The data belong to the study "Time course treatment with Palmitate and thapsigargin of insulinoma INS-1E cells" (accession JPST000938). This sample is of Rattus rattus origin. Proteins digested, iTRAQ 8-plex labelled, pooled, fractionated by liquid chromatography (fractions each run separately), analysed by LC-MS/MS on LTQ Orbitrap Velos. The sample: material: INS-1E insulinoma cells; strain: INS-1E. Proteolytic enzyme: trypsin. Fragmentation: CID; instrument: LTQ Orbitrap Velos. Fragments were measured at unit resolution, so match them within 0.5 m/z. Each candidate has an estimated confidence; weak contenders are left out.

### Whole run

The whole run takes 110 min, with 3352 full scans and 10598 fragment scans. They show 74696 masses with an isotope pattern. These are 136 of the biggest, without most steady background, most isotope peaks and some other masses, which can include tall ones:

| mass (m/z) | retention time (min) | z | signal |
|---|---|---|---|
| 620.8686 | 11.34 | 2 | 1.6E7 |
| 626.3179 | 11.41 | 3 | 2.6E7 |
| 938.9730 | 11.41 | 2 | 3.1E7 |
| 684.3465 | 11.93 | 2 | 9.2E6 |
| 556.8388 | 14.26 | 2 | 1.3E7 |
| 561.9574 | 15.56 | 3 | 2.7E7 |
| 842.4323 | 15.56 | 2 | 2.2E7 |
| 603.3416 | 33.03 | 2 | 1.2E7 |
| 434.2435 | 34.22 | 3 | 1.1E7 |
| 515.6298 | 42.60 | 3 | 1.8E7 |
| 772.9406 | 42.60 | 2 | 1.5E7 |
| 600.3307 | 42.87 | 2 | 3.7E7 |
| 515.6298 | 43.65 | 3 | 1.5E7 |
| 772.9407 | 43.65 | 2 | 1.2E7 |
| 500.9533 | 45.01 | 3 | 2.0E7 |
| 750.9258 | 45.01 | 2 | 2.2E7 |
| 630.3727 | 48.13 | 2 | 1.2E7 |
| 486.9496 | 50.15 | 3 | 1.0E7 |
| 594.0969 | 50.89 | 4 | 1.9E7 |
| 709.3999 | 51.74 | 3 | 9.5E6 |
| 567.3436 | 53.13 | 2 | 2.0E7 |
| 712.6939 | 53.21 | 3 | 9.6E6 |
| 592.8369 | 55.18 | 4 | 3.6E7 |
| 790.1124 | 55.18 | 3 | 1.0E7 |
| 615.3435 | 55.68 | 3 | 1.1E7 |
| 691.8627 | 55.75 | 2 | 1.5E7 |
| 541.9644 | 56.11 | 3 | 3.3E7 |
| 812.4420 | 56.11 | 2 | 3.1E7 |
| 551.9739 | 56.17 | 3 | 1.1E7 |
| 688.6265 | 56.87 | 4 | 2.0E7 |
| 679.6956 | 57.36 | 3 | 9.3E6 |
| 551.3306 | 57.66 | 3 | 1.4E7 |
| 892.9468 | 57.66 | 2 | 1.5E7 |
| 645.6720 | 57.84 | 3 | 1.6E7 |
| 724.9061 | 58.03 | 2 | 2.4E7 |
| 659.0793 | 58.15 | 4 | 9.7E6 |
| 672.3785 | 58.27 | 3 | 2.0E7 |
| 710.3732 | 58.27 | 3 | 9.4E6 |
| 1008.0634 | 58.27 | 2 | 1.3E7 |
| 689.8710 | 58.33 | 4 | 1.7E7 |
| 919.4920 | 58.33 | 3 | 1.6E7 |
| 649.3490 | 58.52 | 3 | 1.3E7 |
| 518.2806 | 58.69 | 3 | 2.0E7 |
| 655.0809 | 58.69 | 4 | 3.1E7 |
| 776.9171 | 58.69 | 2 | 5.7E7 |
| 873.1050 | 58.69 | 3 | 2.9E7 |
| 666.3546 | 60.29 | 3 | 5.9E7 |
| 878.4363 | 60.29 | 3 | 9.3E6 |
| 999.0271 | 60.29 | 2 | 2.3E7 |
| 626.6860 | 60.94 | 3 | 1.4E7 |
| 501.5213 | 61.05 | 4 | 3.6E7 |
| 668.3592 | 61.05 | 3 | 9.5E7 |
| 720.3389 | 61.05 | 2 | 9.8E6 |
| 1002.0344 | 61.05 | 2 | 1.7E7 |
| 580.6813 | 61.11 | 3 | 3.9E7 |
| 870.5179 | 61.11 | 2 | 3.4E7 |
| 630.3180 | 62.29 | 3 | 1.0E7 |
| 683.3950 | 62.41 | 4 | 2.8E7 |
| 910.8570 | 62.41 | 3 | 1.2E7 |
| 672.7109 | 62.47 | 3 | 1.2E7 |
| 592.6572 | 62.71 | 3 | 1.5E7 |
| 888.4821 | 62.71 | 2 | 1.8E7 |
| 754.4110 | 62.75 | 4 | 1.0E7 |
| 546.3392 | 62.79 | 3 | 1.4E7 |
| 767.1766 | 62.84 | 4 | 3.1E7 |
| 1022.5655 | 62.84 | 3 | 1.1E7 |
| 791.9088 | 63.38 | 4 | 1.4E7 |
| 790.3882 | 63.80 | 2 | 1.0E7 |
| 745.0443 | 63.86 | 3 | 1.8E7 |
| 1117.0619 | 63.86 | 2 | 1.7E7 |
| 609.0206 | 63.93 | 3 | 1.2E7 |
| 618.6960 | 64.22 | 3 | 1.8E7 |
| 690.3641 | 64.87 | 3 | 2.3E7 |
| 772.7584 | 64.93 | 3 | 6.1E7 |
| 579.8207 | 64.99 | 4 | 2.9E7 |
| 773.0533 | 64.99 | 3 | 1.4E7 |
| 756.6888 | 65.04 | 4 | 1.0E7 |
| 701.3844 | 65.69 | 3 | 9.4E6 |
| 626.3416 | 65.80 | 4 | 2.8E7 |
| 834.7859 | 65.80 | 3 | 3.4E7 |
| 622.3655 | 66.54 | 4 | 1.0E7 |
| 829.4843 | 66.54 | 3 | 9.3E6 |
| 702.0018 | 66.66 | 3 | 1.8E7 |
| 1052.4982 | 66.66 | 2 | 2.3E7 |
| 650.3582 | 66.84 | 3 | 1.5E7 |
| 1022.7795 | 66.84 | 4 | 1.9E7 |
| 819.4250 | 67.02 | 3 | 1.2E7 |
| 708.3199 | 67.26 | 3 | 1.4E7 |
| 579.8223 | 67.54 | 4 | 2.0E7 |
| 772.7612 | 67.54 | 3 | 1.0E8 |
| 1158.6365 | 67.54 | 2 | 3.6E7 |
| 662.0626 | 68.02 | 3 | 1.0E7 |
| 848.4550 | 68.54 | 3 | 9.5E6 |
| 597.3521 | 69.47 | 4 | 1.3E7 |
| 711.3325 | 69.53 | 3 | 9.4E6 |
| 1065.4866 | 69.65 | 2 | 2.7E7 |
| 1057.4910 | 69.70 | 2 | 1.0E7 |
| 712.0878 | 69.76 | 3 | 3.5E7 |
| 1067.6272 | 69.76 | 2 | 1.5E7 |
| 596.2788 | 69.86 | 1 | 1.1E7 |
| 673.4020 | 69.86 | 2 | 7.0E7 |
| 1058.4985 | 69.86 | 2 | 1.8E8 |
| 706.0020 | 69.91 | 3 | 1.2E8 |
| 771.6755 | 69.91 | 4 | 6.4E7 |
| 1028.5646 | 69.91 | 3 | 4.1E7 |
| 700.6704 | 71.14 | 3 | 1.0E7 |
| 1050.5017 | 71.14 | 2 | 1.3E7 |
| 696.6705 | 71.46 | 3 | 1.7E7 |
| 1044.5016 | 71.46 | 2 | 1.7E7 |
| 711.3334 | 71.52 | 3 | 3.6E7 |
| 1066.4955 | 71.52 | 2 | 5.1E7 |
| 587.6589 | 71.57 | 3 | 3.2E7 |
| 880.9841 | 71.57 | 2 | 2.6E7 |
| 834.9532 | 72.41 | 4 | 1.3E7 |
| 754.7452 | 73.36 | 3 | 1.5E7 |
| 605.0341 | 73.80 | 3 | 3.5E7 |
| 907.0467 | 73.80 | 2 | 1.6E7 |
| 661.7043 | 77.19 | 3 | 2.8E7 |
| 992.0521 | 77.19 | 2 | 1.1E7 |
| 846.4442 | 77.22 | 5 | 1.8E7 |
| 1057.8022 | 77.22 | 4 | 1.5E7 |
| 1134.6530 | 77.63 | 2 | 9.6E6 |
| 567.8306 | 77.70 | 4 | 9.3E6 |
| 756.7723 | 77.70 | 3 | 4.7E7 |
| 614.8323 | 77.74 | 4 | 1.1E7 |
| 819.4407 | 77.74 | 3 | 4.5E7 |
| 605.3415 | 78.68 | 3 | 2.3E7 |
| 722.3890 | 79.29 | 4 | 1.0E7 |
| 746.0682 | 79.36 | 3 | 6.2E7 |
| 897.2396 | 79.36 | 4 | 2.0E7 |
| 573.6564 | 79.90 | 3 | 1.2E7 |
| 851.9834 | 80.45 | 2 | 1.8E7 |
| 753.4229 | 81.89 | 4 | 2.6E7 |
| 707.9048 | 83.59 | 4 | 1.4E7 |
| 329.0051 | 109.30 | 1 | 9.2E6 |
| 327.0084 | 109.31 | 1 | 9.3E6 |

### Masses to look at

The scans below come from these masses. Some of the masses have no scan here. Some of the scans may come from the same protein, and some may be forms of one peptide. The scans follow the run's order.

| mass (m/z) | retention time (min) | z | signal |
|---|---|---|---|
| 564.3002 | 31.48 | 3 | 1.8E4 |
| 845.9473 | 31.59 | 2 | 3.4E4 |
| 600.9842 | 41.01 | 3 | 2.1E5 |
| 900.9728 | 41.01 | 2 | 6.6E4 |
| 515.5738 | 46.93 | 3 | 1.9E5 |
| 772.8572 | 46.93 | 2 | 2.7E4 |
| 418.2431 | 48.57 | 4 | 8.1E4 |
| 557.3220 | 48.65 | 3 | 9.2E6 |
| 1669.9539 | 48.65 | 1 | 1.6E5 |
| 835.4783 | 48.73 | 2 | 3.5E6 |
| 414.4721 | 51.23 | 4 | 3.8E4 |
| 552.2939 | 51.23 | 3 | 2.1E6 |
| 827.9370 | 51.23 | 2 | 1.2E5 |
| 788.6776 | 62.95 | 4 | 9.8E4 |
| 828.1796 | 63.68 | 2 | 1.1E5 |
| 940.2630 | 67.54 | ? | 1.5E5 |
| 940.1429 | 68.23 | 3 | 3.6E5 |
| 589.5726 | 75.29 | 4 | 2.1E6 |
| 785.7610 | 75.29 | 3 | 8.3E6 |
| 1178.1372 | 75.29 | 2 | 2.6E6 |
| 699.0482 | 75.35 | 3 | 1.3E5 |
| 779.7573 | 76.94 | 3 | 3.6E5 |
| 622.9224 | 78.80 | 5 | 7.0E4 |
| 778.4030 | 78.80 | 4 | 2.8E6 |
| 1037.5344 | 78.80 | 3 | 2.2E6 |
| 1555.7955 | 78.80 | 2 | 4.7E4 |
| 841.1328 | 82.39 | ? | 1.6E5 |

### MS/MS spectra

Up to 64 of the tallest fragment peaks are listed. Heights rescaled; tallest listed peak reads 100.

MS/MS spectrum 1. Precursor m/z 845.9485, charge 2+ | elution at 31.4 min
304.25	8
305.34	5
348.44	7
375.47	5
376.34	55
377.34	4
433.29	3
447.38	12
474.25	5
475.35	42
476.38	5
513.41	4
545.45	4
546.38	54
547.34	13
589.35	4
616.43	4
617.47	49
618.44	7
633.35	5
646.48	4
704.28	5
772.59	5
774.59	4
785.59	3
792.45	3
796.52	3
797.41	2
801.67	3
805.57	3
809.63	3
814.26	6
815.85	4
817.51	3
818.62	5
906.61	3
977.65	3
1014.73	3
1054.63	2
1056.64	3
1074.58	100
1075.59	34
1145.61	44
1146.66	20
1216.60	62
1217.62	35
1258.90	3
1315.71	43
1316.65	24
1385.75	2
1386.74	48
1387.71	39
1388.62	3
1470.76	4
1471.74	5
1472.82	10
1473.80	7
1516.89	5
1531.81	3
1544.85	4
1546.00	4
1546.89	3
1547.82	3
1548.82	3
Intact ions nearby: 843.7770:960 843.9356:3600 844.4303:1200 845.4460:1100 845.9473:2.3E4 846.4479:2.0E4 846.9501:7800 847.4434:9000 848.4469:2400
Best match: [+304.2054]-AVAAPATTAAEEER, 0.99
Source protein: Large neutral amino acids transporter small subunit 1 (Slc7a5, Q63016, Rattus norvegicus)
Fragment assignments:
304.25: y2+ +ER
433.29: y3+ +E
633.35: y5+ +AE
704.28: y6+ +A
805.57: y7+ +T
906.61: y8+ +T
977.65: y9+ +A
1074.58: y10+ +P
1145.61: y11+ +A
1216.60: y12+ +A
1315.71: y13+ +V
376.34: b1+ +[+304.2054]-A
475.35: b2+ +V
546.38: b3+ +A
617.47: b4+ +A
785.59: b6+ +PA
1258.90: b11+
1516.89: b13+ +EE
1056.64: y10-H2O+
348.44: a1+
447.38: a2+
377.34: b1+ M+1
476.38: b2+ M+1
547.34: b3+ M+1
618.44: b4+ M+1
1075.59: y10+ M+1
1146.66: y11+ M+1
1217.62: y12+ M+1
1316.65: y13+ M+1

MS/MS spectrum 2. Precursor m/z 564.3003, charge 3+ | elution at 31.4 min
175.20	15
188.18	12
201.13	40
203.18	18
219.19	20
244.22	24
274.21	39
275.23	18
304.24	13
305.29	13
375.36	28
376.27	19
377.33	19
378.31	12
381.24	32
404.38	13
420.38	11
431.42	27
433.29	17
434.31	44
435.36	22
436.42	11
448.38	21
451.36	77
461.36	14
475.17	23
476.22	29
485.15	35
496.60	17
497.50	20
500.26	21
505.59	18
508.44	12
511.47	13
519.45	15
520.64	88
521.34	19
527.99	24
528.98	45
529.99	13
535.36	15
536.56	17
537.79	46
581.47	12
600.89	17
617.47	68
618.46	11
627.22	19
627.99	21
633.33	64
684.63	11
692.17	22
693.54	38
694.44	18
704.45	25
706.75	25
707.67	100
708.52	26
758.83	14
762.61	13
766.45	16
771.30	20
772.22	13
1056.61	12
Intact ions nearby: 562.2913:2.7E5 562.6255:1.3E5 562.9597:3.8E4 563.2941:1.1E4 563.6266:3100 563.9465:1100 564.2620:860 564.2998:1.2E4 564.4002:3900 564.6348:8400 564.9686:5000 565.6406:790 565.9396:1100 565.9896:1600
The same neutral mass as scan 1, at another charge and at about the same time. Recurring here: scan 1's b2+, b4+, y2+, y3+, y5+ and y6+.
Best match: [+304.2054]-AVAAPATTAAEEER, 0.99
Source protein: Large neutral amino acids transporter small subunit 1 (Slc7a5, Q63016, Rattus norvegicus)
Fragment assignments:
175.20: y1+ +R
304.24: y2+ +E
433.29: y3+ +E
633.33: y5+ +AE
704.45: y6+ +A
537.79: y10++
475.17: b2+ +[+304.2054]-AV
617.47: b4+ +AA
618.46: b4+ M+1

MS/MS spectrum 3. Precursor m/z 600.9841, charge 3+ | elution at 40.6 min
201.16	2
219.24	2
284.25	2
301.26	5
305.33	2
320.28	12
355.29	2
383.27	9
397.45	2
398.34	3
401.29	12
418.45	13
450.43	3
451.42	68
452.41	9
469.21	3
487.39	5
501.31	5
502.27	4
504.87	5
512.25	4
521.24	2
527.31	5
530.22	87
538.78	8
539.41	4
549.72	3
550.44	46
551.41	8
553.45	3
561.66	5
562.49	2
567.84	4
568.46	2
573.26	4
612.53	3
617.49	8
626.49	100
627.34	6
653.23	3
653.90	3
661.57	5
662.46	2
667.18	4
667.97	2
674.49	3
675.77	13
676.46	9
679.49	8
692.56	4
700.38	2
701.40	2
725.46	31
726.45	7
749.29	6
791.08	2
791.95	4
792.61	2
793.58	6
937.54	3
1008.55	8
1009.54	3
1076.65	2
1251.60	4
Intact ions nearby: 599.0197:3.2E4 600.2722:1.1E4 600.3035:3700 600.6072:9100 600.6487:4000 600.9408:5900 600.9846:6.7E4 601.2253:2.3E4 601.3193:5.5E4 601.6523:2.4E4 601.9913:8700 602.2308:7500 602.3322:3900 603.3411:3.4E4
Best match: [+304.2054]-LC[+57.0215]M[+15.9949]PDANEVK[+304.2054], 0.99
Source protein: Inositol polyphosphate 5-phosphatase OCRL (Ocrl, D3ZGS3, Rattus norvegicus)
Fragment assignments:
451.42: y1+ +K[+304.2054]
550.44: y2+ +V
679.49: y3+ +E
793.58: y4+ +N
1076.65: y7+ +PDA
538.78: y7++
612.53: y8++ +M[+15.9949]
692.56: y9++ +C[+57.0215]
418.45: b1+ +[+304.2054]-L
725.46: b3+ +C[+57.0215]M[+15.9949]
937.54: b5+ +PD
1008.55: b6+ +A
504.87: b6++
1251.60: b8+ +NE
626.49: b8++
675.77: b9++ +V
661.57: y3-H2O+
452.41: y1+ M+1
551.41: y2+ M+1
726.45: b3+ M+1
1009.54: b6+ M+1

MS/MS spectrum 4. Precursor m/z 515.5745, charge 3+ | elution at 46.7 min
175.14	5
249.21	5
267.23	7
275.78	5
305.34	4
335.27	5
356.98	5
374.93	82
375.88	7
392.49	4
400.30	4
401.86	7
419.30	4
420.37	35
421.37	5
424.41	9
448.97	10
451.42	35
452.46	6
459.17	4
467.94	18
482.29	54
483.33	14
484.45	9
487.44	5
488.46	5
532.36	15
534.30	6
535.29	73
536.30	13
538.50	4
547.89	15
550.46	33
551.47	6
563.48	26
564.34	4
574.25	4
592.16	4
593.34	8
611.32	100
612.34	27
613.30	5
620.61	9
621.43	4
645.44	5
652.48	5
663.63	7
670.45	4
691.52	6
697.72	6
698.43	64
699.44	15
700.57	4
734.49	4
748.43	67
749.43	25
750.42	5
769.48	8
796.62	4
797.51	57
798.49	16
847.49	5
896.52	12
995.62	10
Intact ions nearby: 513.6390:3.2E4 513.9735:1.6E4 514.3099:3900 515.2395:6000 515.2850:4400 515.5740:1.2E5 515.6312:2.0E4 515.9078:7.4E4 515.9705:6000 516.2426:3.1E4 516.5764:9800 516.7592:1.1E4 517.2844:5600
Best match: [+304.2054]-DDYVHEFC[+57.0215]R, 0.99
Source protein: NEDD8-activating enzyme E1 regulatory subunit (Nae1, A1L122, Rattus norvegicus)
Fragment assignments:
175.14: y1+ +R
335.27: y2+ +C[+57.0215]
482.29: y3+ +F
611.32: y4+ +E
748.43: y5+ +H
374.93: y5++
847.49: y6+ +V
424.41: y6++
563.48: y8++ +DY
420.37: b1+ +[+304.2054]-D
535.29: b2+ +D
698.43: b3+ +Y
797.51: b4+ +V
467.94: b5++ +H
532.36: b6++ +E
593.34: y4-H2O+
670.45: a3+
421.37: b1+ M+1
483.33: y3+ M+1
536.30: b2+ M+1
612.34: y4+ M+1
699.44: b3+ M+1
749.43: y5+ M+1
798.49: b4+ M+1

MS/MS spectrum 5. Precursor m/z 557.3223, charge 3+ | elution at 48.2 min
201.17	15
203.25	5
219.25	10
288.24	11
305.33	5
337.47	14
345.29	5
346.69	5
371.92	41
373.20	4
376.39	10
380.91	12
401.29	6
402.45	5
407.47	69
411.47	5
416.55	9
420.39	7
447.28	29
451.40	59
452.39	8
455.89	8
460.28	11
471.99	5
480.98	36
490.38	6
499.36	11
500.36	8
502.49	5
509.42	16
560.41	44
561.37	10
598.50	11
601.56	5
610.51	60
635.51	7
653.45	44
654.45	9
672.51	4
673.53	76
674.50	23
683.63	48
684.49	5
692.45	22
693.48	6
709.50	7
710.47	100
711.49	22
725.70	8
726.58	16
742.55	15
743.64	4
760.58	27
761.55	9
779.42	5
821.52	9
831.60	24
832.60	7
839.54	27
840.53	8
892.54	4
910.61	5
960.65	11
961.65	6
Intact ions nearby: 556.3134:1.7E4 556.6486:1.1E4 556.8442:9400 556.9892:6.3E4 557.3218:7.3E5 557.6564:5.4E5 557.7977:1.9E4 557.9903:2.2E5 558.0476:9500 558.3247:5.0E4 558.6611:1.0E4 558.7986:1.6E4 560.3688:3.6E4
Best match: [+304.2054]-AAIISAEGDSK[+304.2054], 0.99
Source protein: Prohibitin 1 (Phb1, P67779, Rattus norvegicus)
Fragment assignments:
451.40: y1+ +K[+304.2054]
653.45: y3+ +DS
710.47: y4+ +G
839.54: y5+ +E
420.39: y5++
910.61: y6+ +A
455.89: y6++
499.36: y7++ +S
376.39: b1+ +[+304.2054]-A
560.41: b3+ +AI
673.53: b4+ +I
337.47: b4++
760.58: b5+ +S
380.91: b5++
831.60: b6+ +A
416.55: b6++
960.65: b7+ +E
480.98: b7++
509.42: b8++ +G
610.51: b10++ +DS
635.51: y3-H2O+
692.45: y4-H2O+
821.52: y5-H2O+
892.54: y6-H2O+
490.38: y7-H2O++
742.55: b5-H2O+
371.92: b5-H2O++
407.47: b6-H2O++
471.99: b7-H2O++
601.56: b10-H2O++
452.39: y1+ M+1
561.37: b3+ M+1
654.45: y3+ M+1
674.50: b4+ M+1
711.49: y4+ M+1
743.64: b5-H2O+ M+1
761.55: b5+ M+1
832.60: b6+ M+1
840.53: y5+ M+1
961.65: b7+ M+1

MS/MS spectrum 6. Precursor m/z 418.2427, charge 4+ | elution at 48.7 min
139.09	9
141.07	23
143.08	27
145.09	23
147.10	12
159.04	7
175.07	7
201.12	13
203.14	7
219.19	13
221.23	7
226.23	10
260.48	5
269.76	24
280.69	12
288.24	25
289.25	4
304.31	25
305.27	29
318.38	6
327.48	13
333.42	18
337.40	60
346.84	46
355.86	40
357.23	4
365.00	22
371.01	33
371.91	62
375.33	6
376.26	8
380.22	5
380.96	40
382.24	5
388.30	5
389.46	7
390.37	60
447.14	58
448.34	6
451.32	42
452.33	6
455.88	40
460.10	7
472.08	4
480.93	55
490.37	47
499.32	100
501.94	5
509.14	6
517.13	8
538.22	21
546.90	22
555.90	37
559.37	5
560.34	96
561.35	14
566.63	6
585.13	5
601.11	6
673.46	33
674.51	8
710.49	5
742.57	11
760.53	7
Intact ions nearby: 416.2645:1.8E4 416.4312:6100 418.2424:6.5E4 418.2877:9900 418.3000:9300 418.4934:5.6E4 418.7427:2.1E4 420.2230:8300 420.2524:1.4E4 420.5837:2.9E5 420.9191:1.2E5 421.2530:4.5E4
Same neutral mass as scan 5, at another charge and at about the same time. Shared peaks include that scan's b4+, b5+, b5++, b7++, y1+, y4+, y6++ and y7++.
Best match: [+304.2054]-AAIISAEGDSK[+304.2054], 0.99
Source protein: Prohibitin 1 (Phb1, P67779, Rattus norvegicus)
Fragment assignments:
451.32: y1+ +K[+304.2054]
226.23: y1++
538.22: y2+ +S
269.76: y2++
710.49: y4+ +GD
355.86: y4++
455.88: y6++ +AE
499.32: y7++ +S
555.90: y8++ +I
376.26: b1+ +[+304.2054]-A
447.14: b2+ +A
560.34: b3+ +I
673.46: b4+ +I
760.53: b5+ +S
380.96: b5++
480.93: b7++ +AE
546.90: y8-H2O++
371.91: b5-H2O++
448.34: b2+ M+1
452.33: y1+ M+1
561.35: b3+ M+1
674.51: b4+ M+1

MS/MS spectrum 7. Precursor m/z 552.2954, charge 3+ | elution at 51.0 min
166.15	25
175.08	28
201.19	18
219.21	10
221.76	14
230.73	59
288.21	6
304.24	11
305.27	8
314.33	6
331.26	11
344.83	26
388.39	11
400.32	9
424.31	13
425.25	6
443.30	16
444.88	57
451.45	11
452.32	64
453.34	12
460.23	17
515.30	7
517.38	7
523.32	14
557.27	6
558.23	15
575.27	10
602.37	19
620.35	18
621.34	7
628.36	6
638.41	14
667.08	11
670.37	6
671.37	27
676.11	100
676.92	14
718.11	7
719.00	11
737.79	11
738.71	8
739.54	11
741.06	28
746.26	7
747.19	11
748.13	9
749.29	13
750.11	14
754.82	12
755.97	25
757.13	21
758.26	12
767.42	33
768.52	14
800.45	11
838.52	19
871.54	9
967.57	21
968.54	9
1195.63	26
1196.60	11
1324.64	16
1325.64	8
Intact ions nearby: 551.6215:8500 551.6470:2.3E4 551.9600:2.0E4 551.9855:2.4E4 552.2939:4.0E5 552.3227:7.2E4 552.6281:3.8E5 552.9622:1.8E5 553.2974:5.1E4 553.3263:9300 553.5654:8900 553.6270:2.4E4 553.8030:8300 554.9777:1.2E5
Best match: [+304.2054]-FVSEAELDERR, 0.99
Source protein: NEFA-interacting nuclear protein NIP30 (Psme3ip1, Q6AY90, Rattus norvegicus)
Fragment assignments:
175.08: y1+ +R
331.26: y2+ +R
166.15: y2++
460.23: y3+ +E
230.73: y3++
575.27: y4+ +D
288.21: y4++
344.83: y5++ +L
444.88: y7++ +AE
602.37: y10++ +VSE
452.32: b1+ +[+304.2054]-F
638.41: b3+ +VS
767.42: b4+ +E
838.52: b5+ +A
967.57: b6+ +E
1195.63: b8+ +LD
1324.64: b9+ +E
741.06: b10++ +R
314.33: y2-NH3+
443.30: y3-NH3+
557.27: y4-H2O+
558.23: y4-NH3+
670.37: y5-H2O+
671.37: y5-NH3+
800.45: y6-NH3+
400.32: y6-H2O++
620.35: b3-H2O+
424.31: a1+
523.32: a2+
453.34: b1+ M+1
621.34: b3-H2O+ M+1
768.52: b4+ M+1
968.54: b6+ M+1
1196.60: b8+ M+1
1325.64: b9+ M+1

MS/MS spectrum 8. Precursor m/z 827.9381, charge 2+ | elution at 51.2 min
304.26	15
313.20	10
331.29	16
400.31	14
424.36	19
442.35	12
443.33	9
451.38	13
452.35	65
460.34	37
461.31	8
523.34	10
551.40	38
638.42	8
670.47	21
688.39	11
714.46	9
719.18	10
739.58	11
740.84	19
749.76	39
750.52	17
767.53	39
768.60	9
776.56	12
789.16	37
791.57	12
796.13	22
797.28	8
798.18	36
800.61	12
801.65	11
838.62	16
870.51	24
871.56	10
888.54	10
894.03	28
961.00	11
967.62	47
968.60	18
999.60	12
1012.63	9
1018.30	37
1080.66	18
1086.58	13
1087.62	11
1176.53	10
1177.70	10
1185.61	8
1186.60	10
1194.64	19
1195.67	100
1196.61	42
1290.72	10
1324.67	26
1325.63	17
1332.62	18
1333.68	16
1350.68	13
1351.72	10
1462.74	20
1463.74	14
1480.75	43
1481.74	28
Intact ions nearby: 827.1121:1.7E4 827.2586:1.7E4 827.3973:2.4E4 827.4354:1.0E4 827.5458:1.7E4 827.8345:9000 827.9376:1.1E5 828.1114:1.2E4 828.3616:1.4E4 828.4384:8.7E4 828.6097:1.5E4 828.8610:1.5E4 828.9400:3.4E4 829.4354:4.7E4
The same neutral mass as scan 7, at another charge and at about the same time. Recurring here: scan 7's b3+, b4+, b5+, b6+, b8+, b9+, y2+ and y3+.
Best match: [+304.2054]-FVSEAELDERR, 0.99
Source protein: NEFA-interacting nuclear protein NIP30 (Psme3ip1, Q6AY90, Rattus norvegicus)
Fragment assignments:
331.29: y2+ +RR
460.34: y3+ +E
688.39: y5+ +LD
888.54: y7+ +AE
452.35: b1+ +[+304.2054]-F
551.40: b2+ +V
638.42: b3+ +S
767.53: b4+ +E
838.62: b5+ +A
967.62: b6+ +E
1080.66: b7+ +L
1195.67: b8+ +D
1324.67: b9+ +E
1480.75: b10+ +R
313.20: y2-H2O+
442.35: y3-H2O+
670.47: y5-H2O+
870.51: y7-H2O+
999.60: y8-H2O+
1086.58: y9-H2O+
1185.61: y10-H2O+
1186.60: y10-NH3+
1462.74: b10-H2O+
424.36: a1+
523.34: a2+
739.58: a4+
461.31: y3+ M+1
768.60: b4+ M+1
871.56: y7-H2O+ M+1
968.60: b6+ M+1
1196.61: b8+ M+1
1325.63: b9+ M+1
1463.74: b10-H2O+ M+1
1481.74: b10+ M+1

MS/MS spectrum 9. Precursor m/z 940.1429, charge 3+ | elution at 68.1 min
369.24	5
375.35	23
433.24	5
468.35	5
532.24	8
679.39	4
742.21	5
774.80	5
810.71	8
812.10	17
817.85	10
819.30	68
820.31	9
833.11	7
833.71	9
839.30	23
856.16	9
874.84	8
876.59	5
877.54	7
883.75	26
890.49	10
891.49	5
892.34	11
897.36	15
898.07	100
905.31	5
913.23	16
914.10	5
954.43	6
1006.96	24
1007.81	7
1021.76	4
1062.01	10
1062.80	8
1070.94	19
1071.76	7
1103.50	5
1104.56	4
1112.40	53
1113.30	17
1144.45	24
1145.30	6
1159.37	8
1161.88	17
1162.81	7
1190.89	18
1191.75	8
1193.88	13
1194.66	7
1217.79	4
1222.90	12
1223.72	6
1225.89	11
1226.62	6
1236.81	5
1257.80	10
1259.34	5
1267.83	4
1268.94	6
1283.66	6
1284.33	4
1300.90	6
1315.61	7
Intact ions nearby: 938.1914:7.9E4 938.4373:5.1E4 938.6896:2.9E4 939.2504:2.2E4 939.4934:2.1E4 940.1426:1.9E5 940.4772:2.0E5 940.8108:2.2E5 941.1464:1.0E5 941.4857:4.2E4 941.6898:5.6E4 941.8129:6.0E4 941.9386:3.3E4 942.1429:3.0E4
Best match: [+42.0106]-M[+15.9949]DQVM[+15.9949]QFVEPSRQFVK[+304.2054]DSIR, 0.99
Source protein: Protein transport protein Sec61 subunit gamma (Q6TXH8, Rattus norvegicus)
Fragment assignments:
375.35: y3+ +SIR
1021.76: y6+ +VK[+304.2054]D
819.30: y11++
883.75: y12++ +E
1006.96: y14++ +FV
1070.94: y15++ +Q
1144.45: y16++ +M[+15.9949]
1193.88: y17++ +V
433.24: b3+ +[+42.0106]-M[+15.9949]DQ
532.24: b4+ +V
679.39: b5+ +M[+15.9949]
954.43: b7+ +QF
1222.90: b17++
890.49: b14-H2O++

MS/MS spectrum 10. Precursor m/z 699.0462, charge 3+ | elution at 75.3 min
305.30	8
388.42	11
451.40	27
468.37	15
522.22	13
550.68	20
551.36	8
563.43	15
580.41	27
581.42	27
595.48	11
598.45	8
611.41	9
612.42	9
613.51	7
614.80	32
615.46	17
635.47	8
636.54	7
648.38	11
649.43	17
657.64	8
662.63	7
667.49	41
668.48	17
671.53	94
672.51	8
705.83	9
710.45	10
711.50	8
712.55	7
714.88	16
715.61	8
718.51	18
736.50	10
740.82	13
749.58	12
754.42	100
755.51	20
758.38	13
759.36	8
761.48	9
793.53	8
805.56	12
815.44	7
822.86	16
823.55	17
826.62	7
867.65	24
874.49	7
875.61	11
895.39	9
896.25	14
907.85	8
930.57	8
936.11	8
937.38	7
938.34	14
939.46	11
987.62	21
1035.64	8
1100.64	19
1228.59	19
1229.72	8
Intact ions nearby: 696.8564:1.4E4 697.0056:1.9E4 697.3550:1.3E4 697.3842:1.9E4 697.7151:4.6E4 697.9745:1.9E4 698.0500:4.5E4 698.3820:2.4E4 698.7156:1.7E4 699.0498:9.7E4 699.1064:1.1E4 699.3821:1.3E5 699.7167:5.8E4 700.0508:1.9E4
Best match: [+304.2054]-YLSM[+15.9949]DGLQISS[-18.0106]FK[+304.2054], 0.85
Source protein: Galectin-2 (Lgals2, Q9Z144, Rattus norvegicus)
Fragment assignments:
451.40: y1+ +K[+304.2054]
598.45: y2+ +F
667.49: y3+ +S[-18.0106]
754.42: y4+ +S
867.65: y5+ +I
468.37: b1+ +[+304.2054]-Y
581.42: b2+ +L
815.44: b4+ +SM[+15.9949]
930.57: b5+ +D
987.62: b6+ +G
1100.64: b7+ +L
1228.59: b8+ +Q
614.80: b8++
671.53: b9++ +I
580.41: y2-H2O+
649.43: y3-H2O+
736.50: y4-H2O+
563.43: b2-H2O+
662.63: b9-H2O++
755.51: y4+ M+1
1229.72: b8+ M+1

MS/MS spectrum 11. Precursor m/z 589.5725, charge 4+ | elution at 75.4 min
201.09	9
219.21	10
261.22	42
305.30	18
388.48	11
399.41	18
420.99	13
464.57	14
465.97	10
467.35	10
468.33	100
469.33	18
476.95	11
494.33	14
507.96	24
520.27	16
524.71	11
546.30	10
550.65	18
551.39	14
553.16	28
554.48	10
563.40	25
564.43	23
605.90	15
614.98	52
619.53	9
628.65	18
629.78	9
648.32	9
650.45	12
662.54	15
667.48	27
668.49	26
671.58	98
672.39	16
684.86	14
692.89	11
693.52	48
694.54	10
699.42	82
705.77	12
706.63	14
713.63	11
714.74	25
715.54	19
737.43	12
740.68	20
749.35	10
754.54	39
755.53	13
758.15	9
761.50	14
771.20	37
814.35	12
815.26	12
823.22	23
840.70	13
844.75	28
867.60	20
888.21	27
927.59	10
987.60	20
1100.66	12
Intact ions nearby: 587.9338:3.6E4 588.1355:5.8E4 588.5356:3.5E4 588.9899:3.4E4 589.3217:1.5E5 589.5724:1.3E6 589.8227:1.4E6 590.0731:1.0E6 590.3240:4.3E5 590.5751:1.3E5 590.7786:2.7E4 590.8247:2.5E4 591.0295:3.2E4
Relative to scan 10, the neutral mass is about 260.14 Da heavier. Recurring here: that scan's b1+, b6+, b7+, b8++ and b9++. Shifted by that mass: that scan's y3+ to 927.59 (y5+ here).
Best match: [+304.2054]-YLSM[+15.9949]DGLQISSFK[+304.2054]LE, 0.99
Source protein: Galectin-2 (Lgals2, Q9Z144, Rattus norvegicus)
Fragment assignments:
261.22: y2+ +LE
693.52: y3+ +K[+304.2054]
840.70: y4+ +F
420.99: y4++
927.59: y5+ +S
464.57: y5++
507.96: y6++ +S
628.65: y8++ +QI
713.63: y10++ +GL
771.20: y11++ +D
844.75: y12++ +M[+15.9949]
888.21: y13++ +S
468.33: b1+ +[+304.2054]-Y
987.60: b6+
1100.66: b7+ +L
614.98: b8++ +Q
671.58: b9++ +I
563.40: b2-H2O+
650.45: b3-H2O+
605.90: b8-H2O++
662.54: b9-H2O++
469.33: b1+ M+1
694.54: y3+ M+1

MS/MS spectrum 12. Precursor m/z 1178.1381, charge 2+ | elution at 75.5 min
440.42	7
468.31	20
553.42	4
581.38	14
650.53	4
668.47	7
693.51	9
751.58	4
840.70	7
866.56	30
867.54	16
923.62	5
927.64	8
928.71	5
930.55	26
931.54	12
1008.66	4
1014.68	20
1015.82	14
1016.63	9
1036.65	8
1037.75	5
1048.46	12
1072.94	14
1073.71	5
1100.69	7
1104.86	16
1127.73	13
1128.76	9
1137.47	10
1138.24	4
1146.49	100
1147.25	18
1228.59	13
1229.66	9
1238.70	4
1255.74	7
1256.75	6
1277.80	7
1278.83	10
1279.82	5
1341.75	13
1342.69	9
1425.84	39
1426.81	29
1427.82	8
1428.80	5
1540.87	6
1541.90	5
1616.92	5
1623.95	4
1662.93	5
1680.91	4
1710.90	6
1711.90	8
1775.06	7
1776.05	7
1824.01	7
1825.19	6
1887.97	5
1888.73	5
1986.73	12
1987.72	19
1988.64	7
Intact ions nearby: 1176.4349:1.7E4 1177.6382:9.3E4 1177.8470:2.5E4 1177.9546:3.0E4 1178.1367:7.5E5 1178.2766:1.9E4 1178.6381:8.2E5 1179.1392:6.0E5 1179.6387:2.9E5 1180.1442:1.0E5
The same neutral mass as scan 11, at another charge and at about the same time. The peaks in common include scan 11's b1+, b7+, y3+, y4+ and y5+.
Best match: [+304.2054]-YLSM[+15.9949]DGLQISSFK[+304.2054]LE, 0.99
Source protein: Galectin-2 (Lgals2, Q9Z144, Rattus norvegicus)
Fragment assignments:
693.51: y3+ +K[+304.2054]LE
840.70: y4+ +F
927.64: y5+ +S
1014.68: y6+ +S
1127.73: y7+ +I
1255.74: y8+ +Q
1425.84: y10+ +GL
1540.87: y11+ +D
1775.06: y13+ +SM[+15.9949]
1887.97: y14+ +L
468.31: b1+ +[+304.2054]-Y
581.38: b2+ +L
668.47: b3+ +S
930.55: b5+ +M[+15.9949]D
1100.69: b7+ +GL
1228.59: b8+ +Q
1341.75: b9+ +I
1428.80: b10+ +S
1662.93: b12+ +SF
1104.86: b14++ +K[+304.2054]L
1238.70: y8-NH3+
650.53: b3-H2O+
440.42: a1+
553.42: a2+
928.71: y5+ M+1
931.54: b5+ M+1
1015.82: y6+ M+1
1128.76: y7+ M+1
1229.66: b8+ M+1
1256.75: y8+ M+1
1342.69: b9+ M+1
1426.81: y10+ M+1
1541.90: y11+ M+1
1776.05: y13+ M+1

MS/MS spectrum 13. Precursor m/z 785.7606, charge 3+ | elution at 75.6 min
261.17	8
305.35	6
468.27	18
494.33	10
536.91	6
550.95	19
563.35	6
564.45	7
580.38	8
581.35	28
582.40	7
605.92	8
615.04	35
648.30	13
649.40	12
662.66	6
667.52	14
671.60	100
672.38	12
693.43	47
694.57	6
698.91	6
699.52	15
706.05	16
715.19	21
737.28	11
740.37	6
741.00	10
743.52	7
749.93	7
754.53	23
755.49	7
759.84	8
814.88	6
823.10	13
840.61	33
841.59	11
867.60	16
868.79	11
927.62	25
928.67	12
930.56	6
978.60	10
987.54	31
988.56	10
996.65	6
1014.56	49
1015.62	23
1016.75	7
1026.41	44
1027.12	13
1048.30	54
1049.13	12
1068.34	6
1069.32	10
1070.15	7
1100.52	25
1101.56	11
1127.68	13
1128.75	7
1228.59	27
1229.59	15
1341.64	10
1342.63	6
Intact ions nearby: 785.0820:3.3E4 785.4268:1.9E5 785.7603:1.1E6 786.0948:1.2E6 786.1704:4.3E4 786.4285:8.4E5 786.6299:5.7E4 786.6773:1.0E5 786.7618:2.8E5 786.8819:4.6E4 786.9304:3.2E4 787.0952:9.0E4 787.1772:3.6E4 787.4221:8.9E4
The same neutral mass as scan 11, in a different charge state and at about the same time. Recurring here: that scan's b6+, b7+, b8++, b9++, y2+, y3+, y4+ and y5+.
Best match: [+304.2054]-YLSM[+15.9949]DGLQISSFK[+304.2054]LE, 0.99
Source protein: Galectin-2 (Lgals2, Q9Z144, Rattus norvegicus)
Fragment assignments:
261.17: y2+ +LE
693.43: y3+ +K[+304.2054]
840.61: y4+ +F
927.62: y5+ +S
1014.56: y6+ +S
1127.68: y7+ +I
564.45: y7++
468.27: b1+ +[+304.2054]-Y
581.35: b2+ +L
930.56: b5+ +SM[+15.9949]D
987.54: b6+ +G
494.33: b6++
1100.52: b7+ +L
550.95: b7++
1228.59: b8+ +Q
615.04: b8++
1341.64: b9+ +I
671.60: b9++
715.19: b10++ +S
1048.30: b13++ +SFK[+304.2054]
996.65: y6-H2O+
563.35: b2-H2O+
605.92: b8-H2O++
706.05: b10-H2O++
823.10: b12-H2O++
582.40: b2+ M+1
694.57: y3+ M+1
841.59: y4+ M+1
928.67: y5+ M+1
988.56: b6+ M+1
1015.62: y6+ M+1
1101.56: b7+ M+1
1128.75: y7+ M+1
1229.59: b8+ M+1
1342.63: b9+ M+1

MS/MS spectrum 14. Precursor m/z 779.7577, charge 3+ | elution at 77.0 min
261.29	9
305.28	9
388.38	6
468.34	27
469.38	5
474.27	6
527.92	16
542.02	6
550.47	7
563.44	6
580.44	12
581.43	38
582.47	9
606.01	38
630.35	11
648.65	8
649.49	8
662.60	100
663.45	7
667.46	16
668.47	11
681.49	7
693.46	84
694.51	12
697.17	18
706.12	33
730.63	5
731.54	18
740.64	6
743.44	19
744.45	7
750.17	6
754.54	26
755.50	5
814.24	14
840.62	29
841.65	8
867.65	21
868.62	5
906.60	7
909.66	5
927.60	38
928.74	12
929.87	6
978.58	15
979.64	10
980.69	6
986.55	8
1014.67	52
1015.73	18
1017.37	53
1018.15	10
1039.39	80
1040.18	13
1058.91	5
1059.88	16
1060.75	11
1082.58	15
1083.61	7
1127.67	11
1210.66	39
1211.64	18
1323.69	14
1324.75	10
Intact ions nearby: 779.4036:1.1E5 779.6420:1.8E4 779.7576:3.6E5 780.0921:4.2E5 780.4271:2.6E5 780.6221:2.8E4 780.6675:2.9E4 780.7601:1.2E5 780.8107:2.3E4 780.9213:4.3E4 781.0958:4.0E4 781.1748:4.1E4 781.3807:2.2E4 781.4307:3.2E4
Compared with scan 13, the neutral mass is about 18.01 Da lighter. Shared peaks include scan 13's b1+, b2+, y2+, y3+, y4+, y5+, y6+ and y7+. Shifted by that mass, divided by the ion's charge: that scan's b7+ to 1082.58, b7++ to 542.02, b8+ to 1210.66, b8++ to 606.01, b9+ to 1323.69.
Best match: [+304.2054]-YLSM[+15.9949]D[-18.0106]GLQISSFK[+304.2054]LE, 0.65; or [+304.2054]-YLS[-18.0106]M[+15.9949]DGLQISSFK[+304.2054]LE, 0.20
Localization is not certain.
Source protein: Galectin-2 (Lgals2, Q9Z144, Rattus norvegicus)
Fragment assignments (first sequence):
261.29: y2+ +LE
693.46: y3+ +K[+304.2054]
840.62: y4+ +F
927.60: y5+ +S
1014.67: y6+ +S
1127.67: y7+ +I
468.34: b1+ +[+304.2054]-Y
581.43: b2+ +L
1082.58: b7+
542.02: b7++
1210.66: b8+ +Q
606.01: b8++
1323.69: b9+ +I
662.60: b9++
706.12: b10++ +S
1039.39: b13++ +SFK[+304.2054]
909.66: y5-H2O+
563.44: b2-H2O+
697.17: b10-H2O++
740.64: b11-H2O++
814.24: b12-H2O++
469.38: b1+ M+1
582.47: b2+ M+1
694.51: y3+ M+1
841.65: y4+ M+1
928.74: y5+ M+1
1015.73: y6+ M+1
1083.61: b7+ M+1
1211.64: b8+ M+1
1324.75: b9+ M+1

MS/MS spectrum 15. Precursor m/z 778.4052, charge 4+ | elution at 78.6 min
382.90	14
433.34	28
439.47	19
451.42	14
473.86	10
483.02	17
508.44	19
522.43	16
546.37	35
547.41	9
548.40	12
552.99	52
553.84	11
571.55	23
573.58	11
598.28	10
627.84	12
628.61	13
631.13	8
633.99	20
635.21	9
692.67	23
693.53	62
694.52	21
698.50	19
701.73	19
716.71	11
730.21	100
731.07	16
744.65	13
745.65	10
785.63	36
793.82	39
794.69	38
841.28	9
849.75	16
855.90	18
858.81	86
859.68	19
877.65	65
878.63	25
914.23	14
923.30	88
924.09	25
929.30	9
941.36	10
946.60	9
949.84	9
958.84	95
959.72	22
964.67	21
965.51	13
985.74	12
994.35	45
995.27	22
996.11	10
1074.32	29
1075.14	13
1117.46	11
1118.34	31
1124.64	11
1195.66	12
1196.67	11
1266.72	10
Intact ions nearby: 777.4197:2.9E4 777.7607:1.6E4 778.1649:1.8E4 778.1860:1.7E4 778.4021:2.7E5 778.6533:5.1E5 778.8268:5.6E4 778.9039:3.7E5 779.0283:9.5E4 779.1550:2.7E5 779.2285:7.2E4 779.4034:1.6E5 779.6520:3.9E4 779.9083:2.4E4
Best match: [+304.2054]-QLFALSC[+57.0215]AAEEQGM[+15.9949]LPEDLSGVIRR, 0.99
Source protein: Guanine nucleotide-binding protein G(i) subunit alpha-2 (Gnai2, P04897, Rattus norvegicus)
Fragment assignments:
571.55: y10++
701.73: y12++ +M[+15.9949]L
730.21: y13++ +G
793.82: y14++ +Q
858.81: y15++ +E
923.30: y16++ +E
958.84: y17++ +A
994.35: y18++ +A
1074.32: y19++ +C[+57.0215]
433.34: b1+ +[+304.2054]-Q
546.37: b2+ +L
693.53: b3+ +F
877.65: b5+ +AL
964.67: b6+ +S
1124.64: b7+ +C[+57.0215]
1195.66: b8+ +A
1266.72: b9+ +A
929.30: b14++
946.60: b6-H2O+
855.90: y23+++ or b13++
547.41: b2+ M+1
694.52: b3+ M+1
878.63: b5+ M+1
965.51: b6+ M+1
1196.67: b8+ M+1

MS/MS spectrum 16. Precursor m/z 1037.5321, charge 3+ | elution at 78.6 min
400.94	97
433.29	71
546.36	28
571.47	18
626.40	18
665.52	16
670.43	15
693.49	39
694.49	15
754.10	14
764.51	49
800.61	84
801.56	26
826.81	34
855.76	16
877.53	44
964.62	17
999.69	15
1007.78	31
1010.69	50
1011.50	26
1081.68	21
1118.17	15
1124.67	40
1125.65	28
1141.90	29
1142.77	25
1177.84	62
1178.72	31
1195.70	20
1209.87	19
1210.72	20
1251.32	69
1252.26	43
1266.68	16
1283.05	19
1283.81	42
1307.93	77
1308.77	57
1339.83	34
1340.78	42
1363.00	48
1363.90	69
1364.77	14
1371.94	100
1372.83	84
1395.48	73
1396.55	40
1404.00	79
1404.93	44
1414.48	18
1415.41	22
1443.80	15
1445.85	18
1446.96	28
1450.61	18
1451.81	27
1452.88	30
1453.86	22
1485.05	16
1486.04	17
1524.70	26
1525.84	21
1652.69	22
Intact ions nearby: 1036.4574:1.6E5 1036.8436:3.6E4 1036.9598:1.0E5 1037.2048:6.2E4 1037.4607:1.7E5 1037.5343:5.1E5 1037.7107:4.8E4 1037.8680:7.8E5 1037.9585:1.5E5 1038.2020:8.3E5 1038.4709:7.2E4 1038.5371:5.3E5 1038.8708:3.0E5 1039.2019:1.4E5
Same neutral mass as scan 15, at another charge and at about the same time. The peaks in common include that scan's b2+, b3+, b5+, b6+, b7+, b8+, b9+ and y10++.
Best match: [+304.2054]-QLFALSC[+57.0215]AAEEQGM[+15.9949]LPEDLSGVIRR, 0.99
Source protein: Guanine nucleotide-binding protein G(i) subunit alpha-2 (Gnai2, P04897, Rattus norvegicus)
Fragment assignments:
800.61: y7+
400.94: y7++
571.47: y10++ +PED
1209.87: y22++
1283.05: y23++ +F
1339.83: y24++ +L
433.29: b1+ +[+304.2054]-Q
546.36: b2+ +L
693.49: b3+ +F
764.51: b4+ +A
877.53: b5+ +L
964.62: b6+ +S
1124.67: b7+ +C[+57.0215]
1195.70: b8+ +A
1266.68: b9+ +A
1524.70: b11+ +EE
826.81: b12++ +Q
670.43: y6-NH3+
665.52: a3+
855.76: b13++ or y23+++
694.49: b3+ M+1
801.56: y7+ M+1
1125.65: b7+ M+1
1525.84: b11+ M+1

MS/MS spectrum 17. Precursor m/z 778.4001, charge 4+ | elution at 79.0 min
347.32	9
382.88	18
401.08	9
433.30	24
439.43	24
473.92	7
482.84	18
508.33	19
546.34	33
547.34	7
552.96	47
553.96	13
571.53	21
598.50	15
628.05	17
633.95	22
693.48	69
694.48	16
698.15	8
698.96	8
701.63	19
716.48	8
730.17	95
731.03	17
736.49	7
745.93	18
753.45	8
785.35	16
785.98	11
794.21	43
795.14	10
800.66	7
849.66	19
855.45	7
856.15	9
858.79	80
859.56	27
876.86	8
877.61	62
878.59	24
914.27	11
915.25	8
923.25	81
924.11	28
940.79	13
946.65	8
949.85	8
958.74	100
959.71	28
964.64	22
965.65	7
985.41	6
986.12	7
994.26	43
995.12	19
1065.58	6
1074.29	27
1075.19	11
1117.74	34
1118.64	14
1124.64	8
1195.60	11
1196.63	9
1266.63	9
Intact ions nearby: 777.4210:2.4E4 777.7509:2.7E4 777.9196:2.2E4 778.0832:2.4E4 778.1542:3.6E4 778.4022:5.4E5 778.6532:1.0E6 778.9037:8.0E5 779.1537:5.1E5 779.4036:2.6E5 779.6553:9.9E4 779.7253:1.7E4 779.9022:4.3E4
The same neutral mass as scan 16, at another charge and at about the same time. The peaks in common include that scan's b3+, b5+, b6+, b7+, b8+, b9+, y7+ and y10++.
Best match: [+304.2054]-QLFALSC[+57.0215]AAEEQGM[+15.9949]LPEDLSGVIRR, 0.99
Source protein: Guanine nucleotide-binding protein G(i) subunit alpha-2 (Gnai2, P04897, Rattus norvegicus)
Fragment assignments:
800.66: y7+
571.53: y10++ +PED
628.05: y11++ +L
701.63: y12++ +M[+15.9949]
730.17: y13++ +G
794.21: y14++ +Q
858.79: y15++ +E
923.25: y16++ +E
958.74: y17++ +A
994.26: y18++ +A
1074.29: y19++ +C[+57.0215]
716.48: y19+++
1117.74: y20++ +S
433.30: b1+ +[+304.2054]-Q
546.34: b2+ +L
693.48: b3+ +F
877.61: b5+ +AL
964.64: b6+ +S
1124.64: b7+ +C[+57.0215]
1195.60: b8+ +A
1266.63: b9+ +A
855.45: b13++
946.65: b6-H2O+
736.49: a4+
849.66: y15-H2O++ or a5+
547.34: b2+ M+1
694.48: b3+ M+1
878.59: b5+ M+1
965.65: b6+ M+1
1196.63: b8+ M+1

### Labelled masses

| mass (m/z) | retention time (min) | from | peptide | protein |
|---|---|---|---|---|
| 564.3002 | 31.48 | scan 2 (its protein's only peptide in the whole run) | [+304.2054]-AVAAPATTAAEEER | Slc7a5 (rests on one peptide) |
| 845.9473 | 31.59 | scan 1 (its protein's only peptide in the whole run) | [+304.2054]-AVAAPATTAAEEER | Slc7a5 (rests on one peptide) |
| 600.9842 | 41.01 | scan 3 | [+304.2054]-LC[+57.0215]M[+15.9949]PDANEVK[+304.2054] | Ocrl |
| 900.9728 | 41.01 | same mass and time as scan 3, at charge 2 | [+304.2054]-LC[+57.0215]M[+15.9949]PDANEVK[+304.2054] | Ocrl |
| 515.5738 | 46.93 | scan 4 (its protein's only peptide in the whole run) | [+304.2054]-DDYVHEFC[+57.0215]R | Nae1 (rests on one peptide) |
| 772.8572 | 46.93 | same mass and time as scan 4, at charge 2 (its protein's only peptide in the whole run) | [+304.2054]-DDYVHEFC[+57.0215]R | Nae1 (rests on one peptide) |
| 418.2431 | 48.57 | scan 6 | [+304.2054]-AAIISAEGDSK[+304.2054] | Phb1 |
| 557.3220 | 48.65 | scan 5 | [+304.2054]-AAIISAEGDSK[+304.2054] | Phb1 |
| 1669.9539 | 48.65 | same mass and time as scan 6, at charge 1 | [+304.2054]-AAIISAEGDSK[+304.2054] | Phb1 |
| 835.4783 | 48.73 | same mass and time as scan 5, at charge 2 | [+304.2054]-AAIISAEGDSK[+304.2054] | Phb1 |
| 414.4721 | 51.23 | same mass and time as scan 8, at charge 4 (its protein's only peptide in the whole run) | [+304.2054]-FVSEAELDERR | Psme3ip1 (rests on one peptide) |
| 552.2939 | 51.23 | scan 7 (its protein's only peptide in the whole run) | [+304.2054]-FVSEAELDERR | Psme3ip1 (rests on one peptide) |
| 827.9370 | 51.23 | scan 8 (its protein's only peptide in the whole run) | [+304.2054]-FVSEAELDERR | Psme3ip1 (rests on one peptide) |
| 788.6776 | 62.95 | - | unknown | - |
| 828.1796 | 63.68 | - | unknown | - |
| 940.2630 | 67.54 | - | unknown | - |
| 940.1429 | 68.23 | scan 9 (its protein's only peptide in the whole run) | [+42.0106]-M[+15.9949]DQVM[+15.9949]QFVEPSRQFVK[+304.2054]DSIR | Protein transport protein Sec61 subunit gamma (Q6TXH8) (rests on one peptide) |
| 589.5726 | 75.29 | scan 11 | [+304.2054]-YLSM[+15.9949]DGLQISSFK[+304.2054]LE | Lgals2 |
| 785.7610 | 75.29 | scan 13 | [+304.2054]-YLSM[+15.9949]DGLQISSFK[+304.2054]LE | Lgals2 |
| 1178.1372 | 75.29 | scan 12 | [+304.2054]-YLSM[+15.9949]DGLQISSFK[+304.2054]LE | Lgals2 |
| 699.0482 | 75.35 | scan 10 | [+304.2054]-YLSM[+15.9949]DGLQISS[-18.0106]FK[+304.2054] | Lgals2 |
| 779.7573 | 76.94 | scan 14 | [+304.2054]-YLSM[+15.9949]D[-18.0106]GLQISSFK[+304.2054]LE (site uncertain) | Lgals2 |
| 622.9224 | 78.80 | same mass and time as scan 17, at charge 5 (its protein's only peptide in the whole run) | [+304.2054]-QLFALSC[+57.0215]AAEEQGM[+15.9949]LPEDLSGVIRR | Gnai2 (rests on one peptide) |
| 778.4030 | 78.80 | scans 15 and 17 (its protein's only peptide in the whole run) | [+304.2054]-QLFALSC[+57.0215]AAEEQGM[+15.9949]LPEDLSGVIRR | Gnai2 (rests on one peptide) |
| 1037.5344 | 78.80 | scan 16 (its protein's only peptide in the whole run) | [+304.2054]-QLFALSC[+57.0215]AAEEQGM[+15.9949]LPEDLSGVIRR | Gnai2 (rests on one peptide) |
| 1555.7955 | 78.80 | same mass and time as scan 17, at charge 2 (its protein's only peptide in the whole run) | [+304.2054]-QLFALSC[+57.0215]AAEEQGM[+15.9949]LPEDLSGVIRR | Gnai2 (rests on one peptide) |
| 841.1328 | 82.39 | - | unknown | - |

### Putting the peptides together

- Scans 10, 11, 12, 13 and 14: 2 peptides of Galectin-2 (Lgals2, Q9Z144, Rattus norvegicus). These scans cover residues 116-130 of its 130 residues.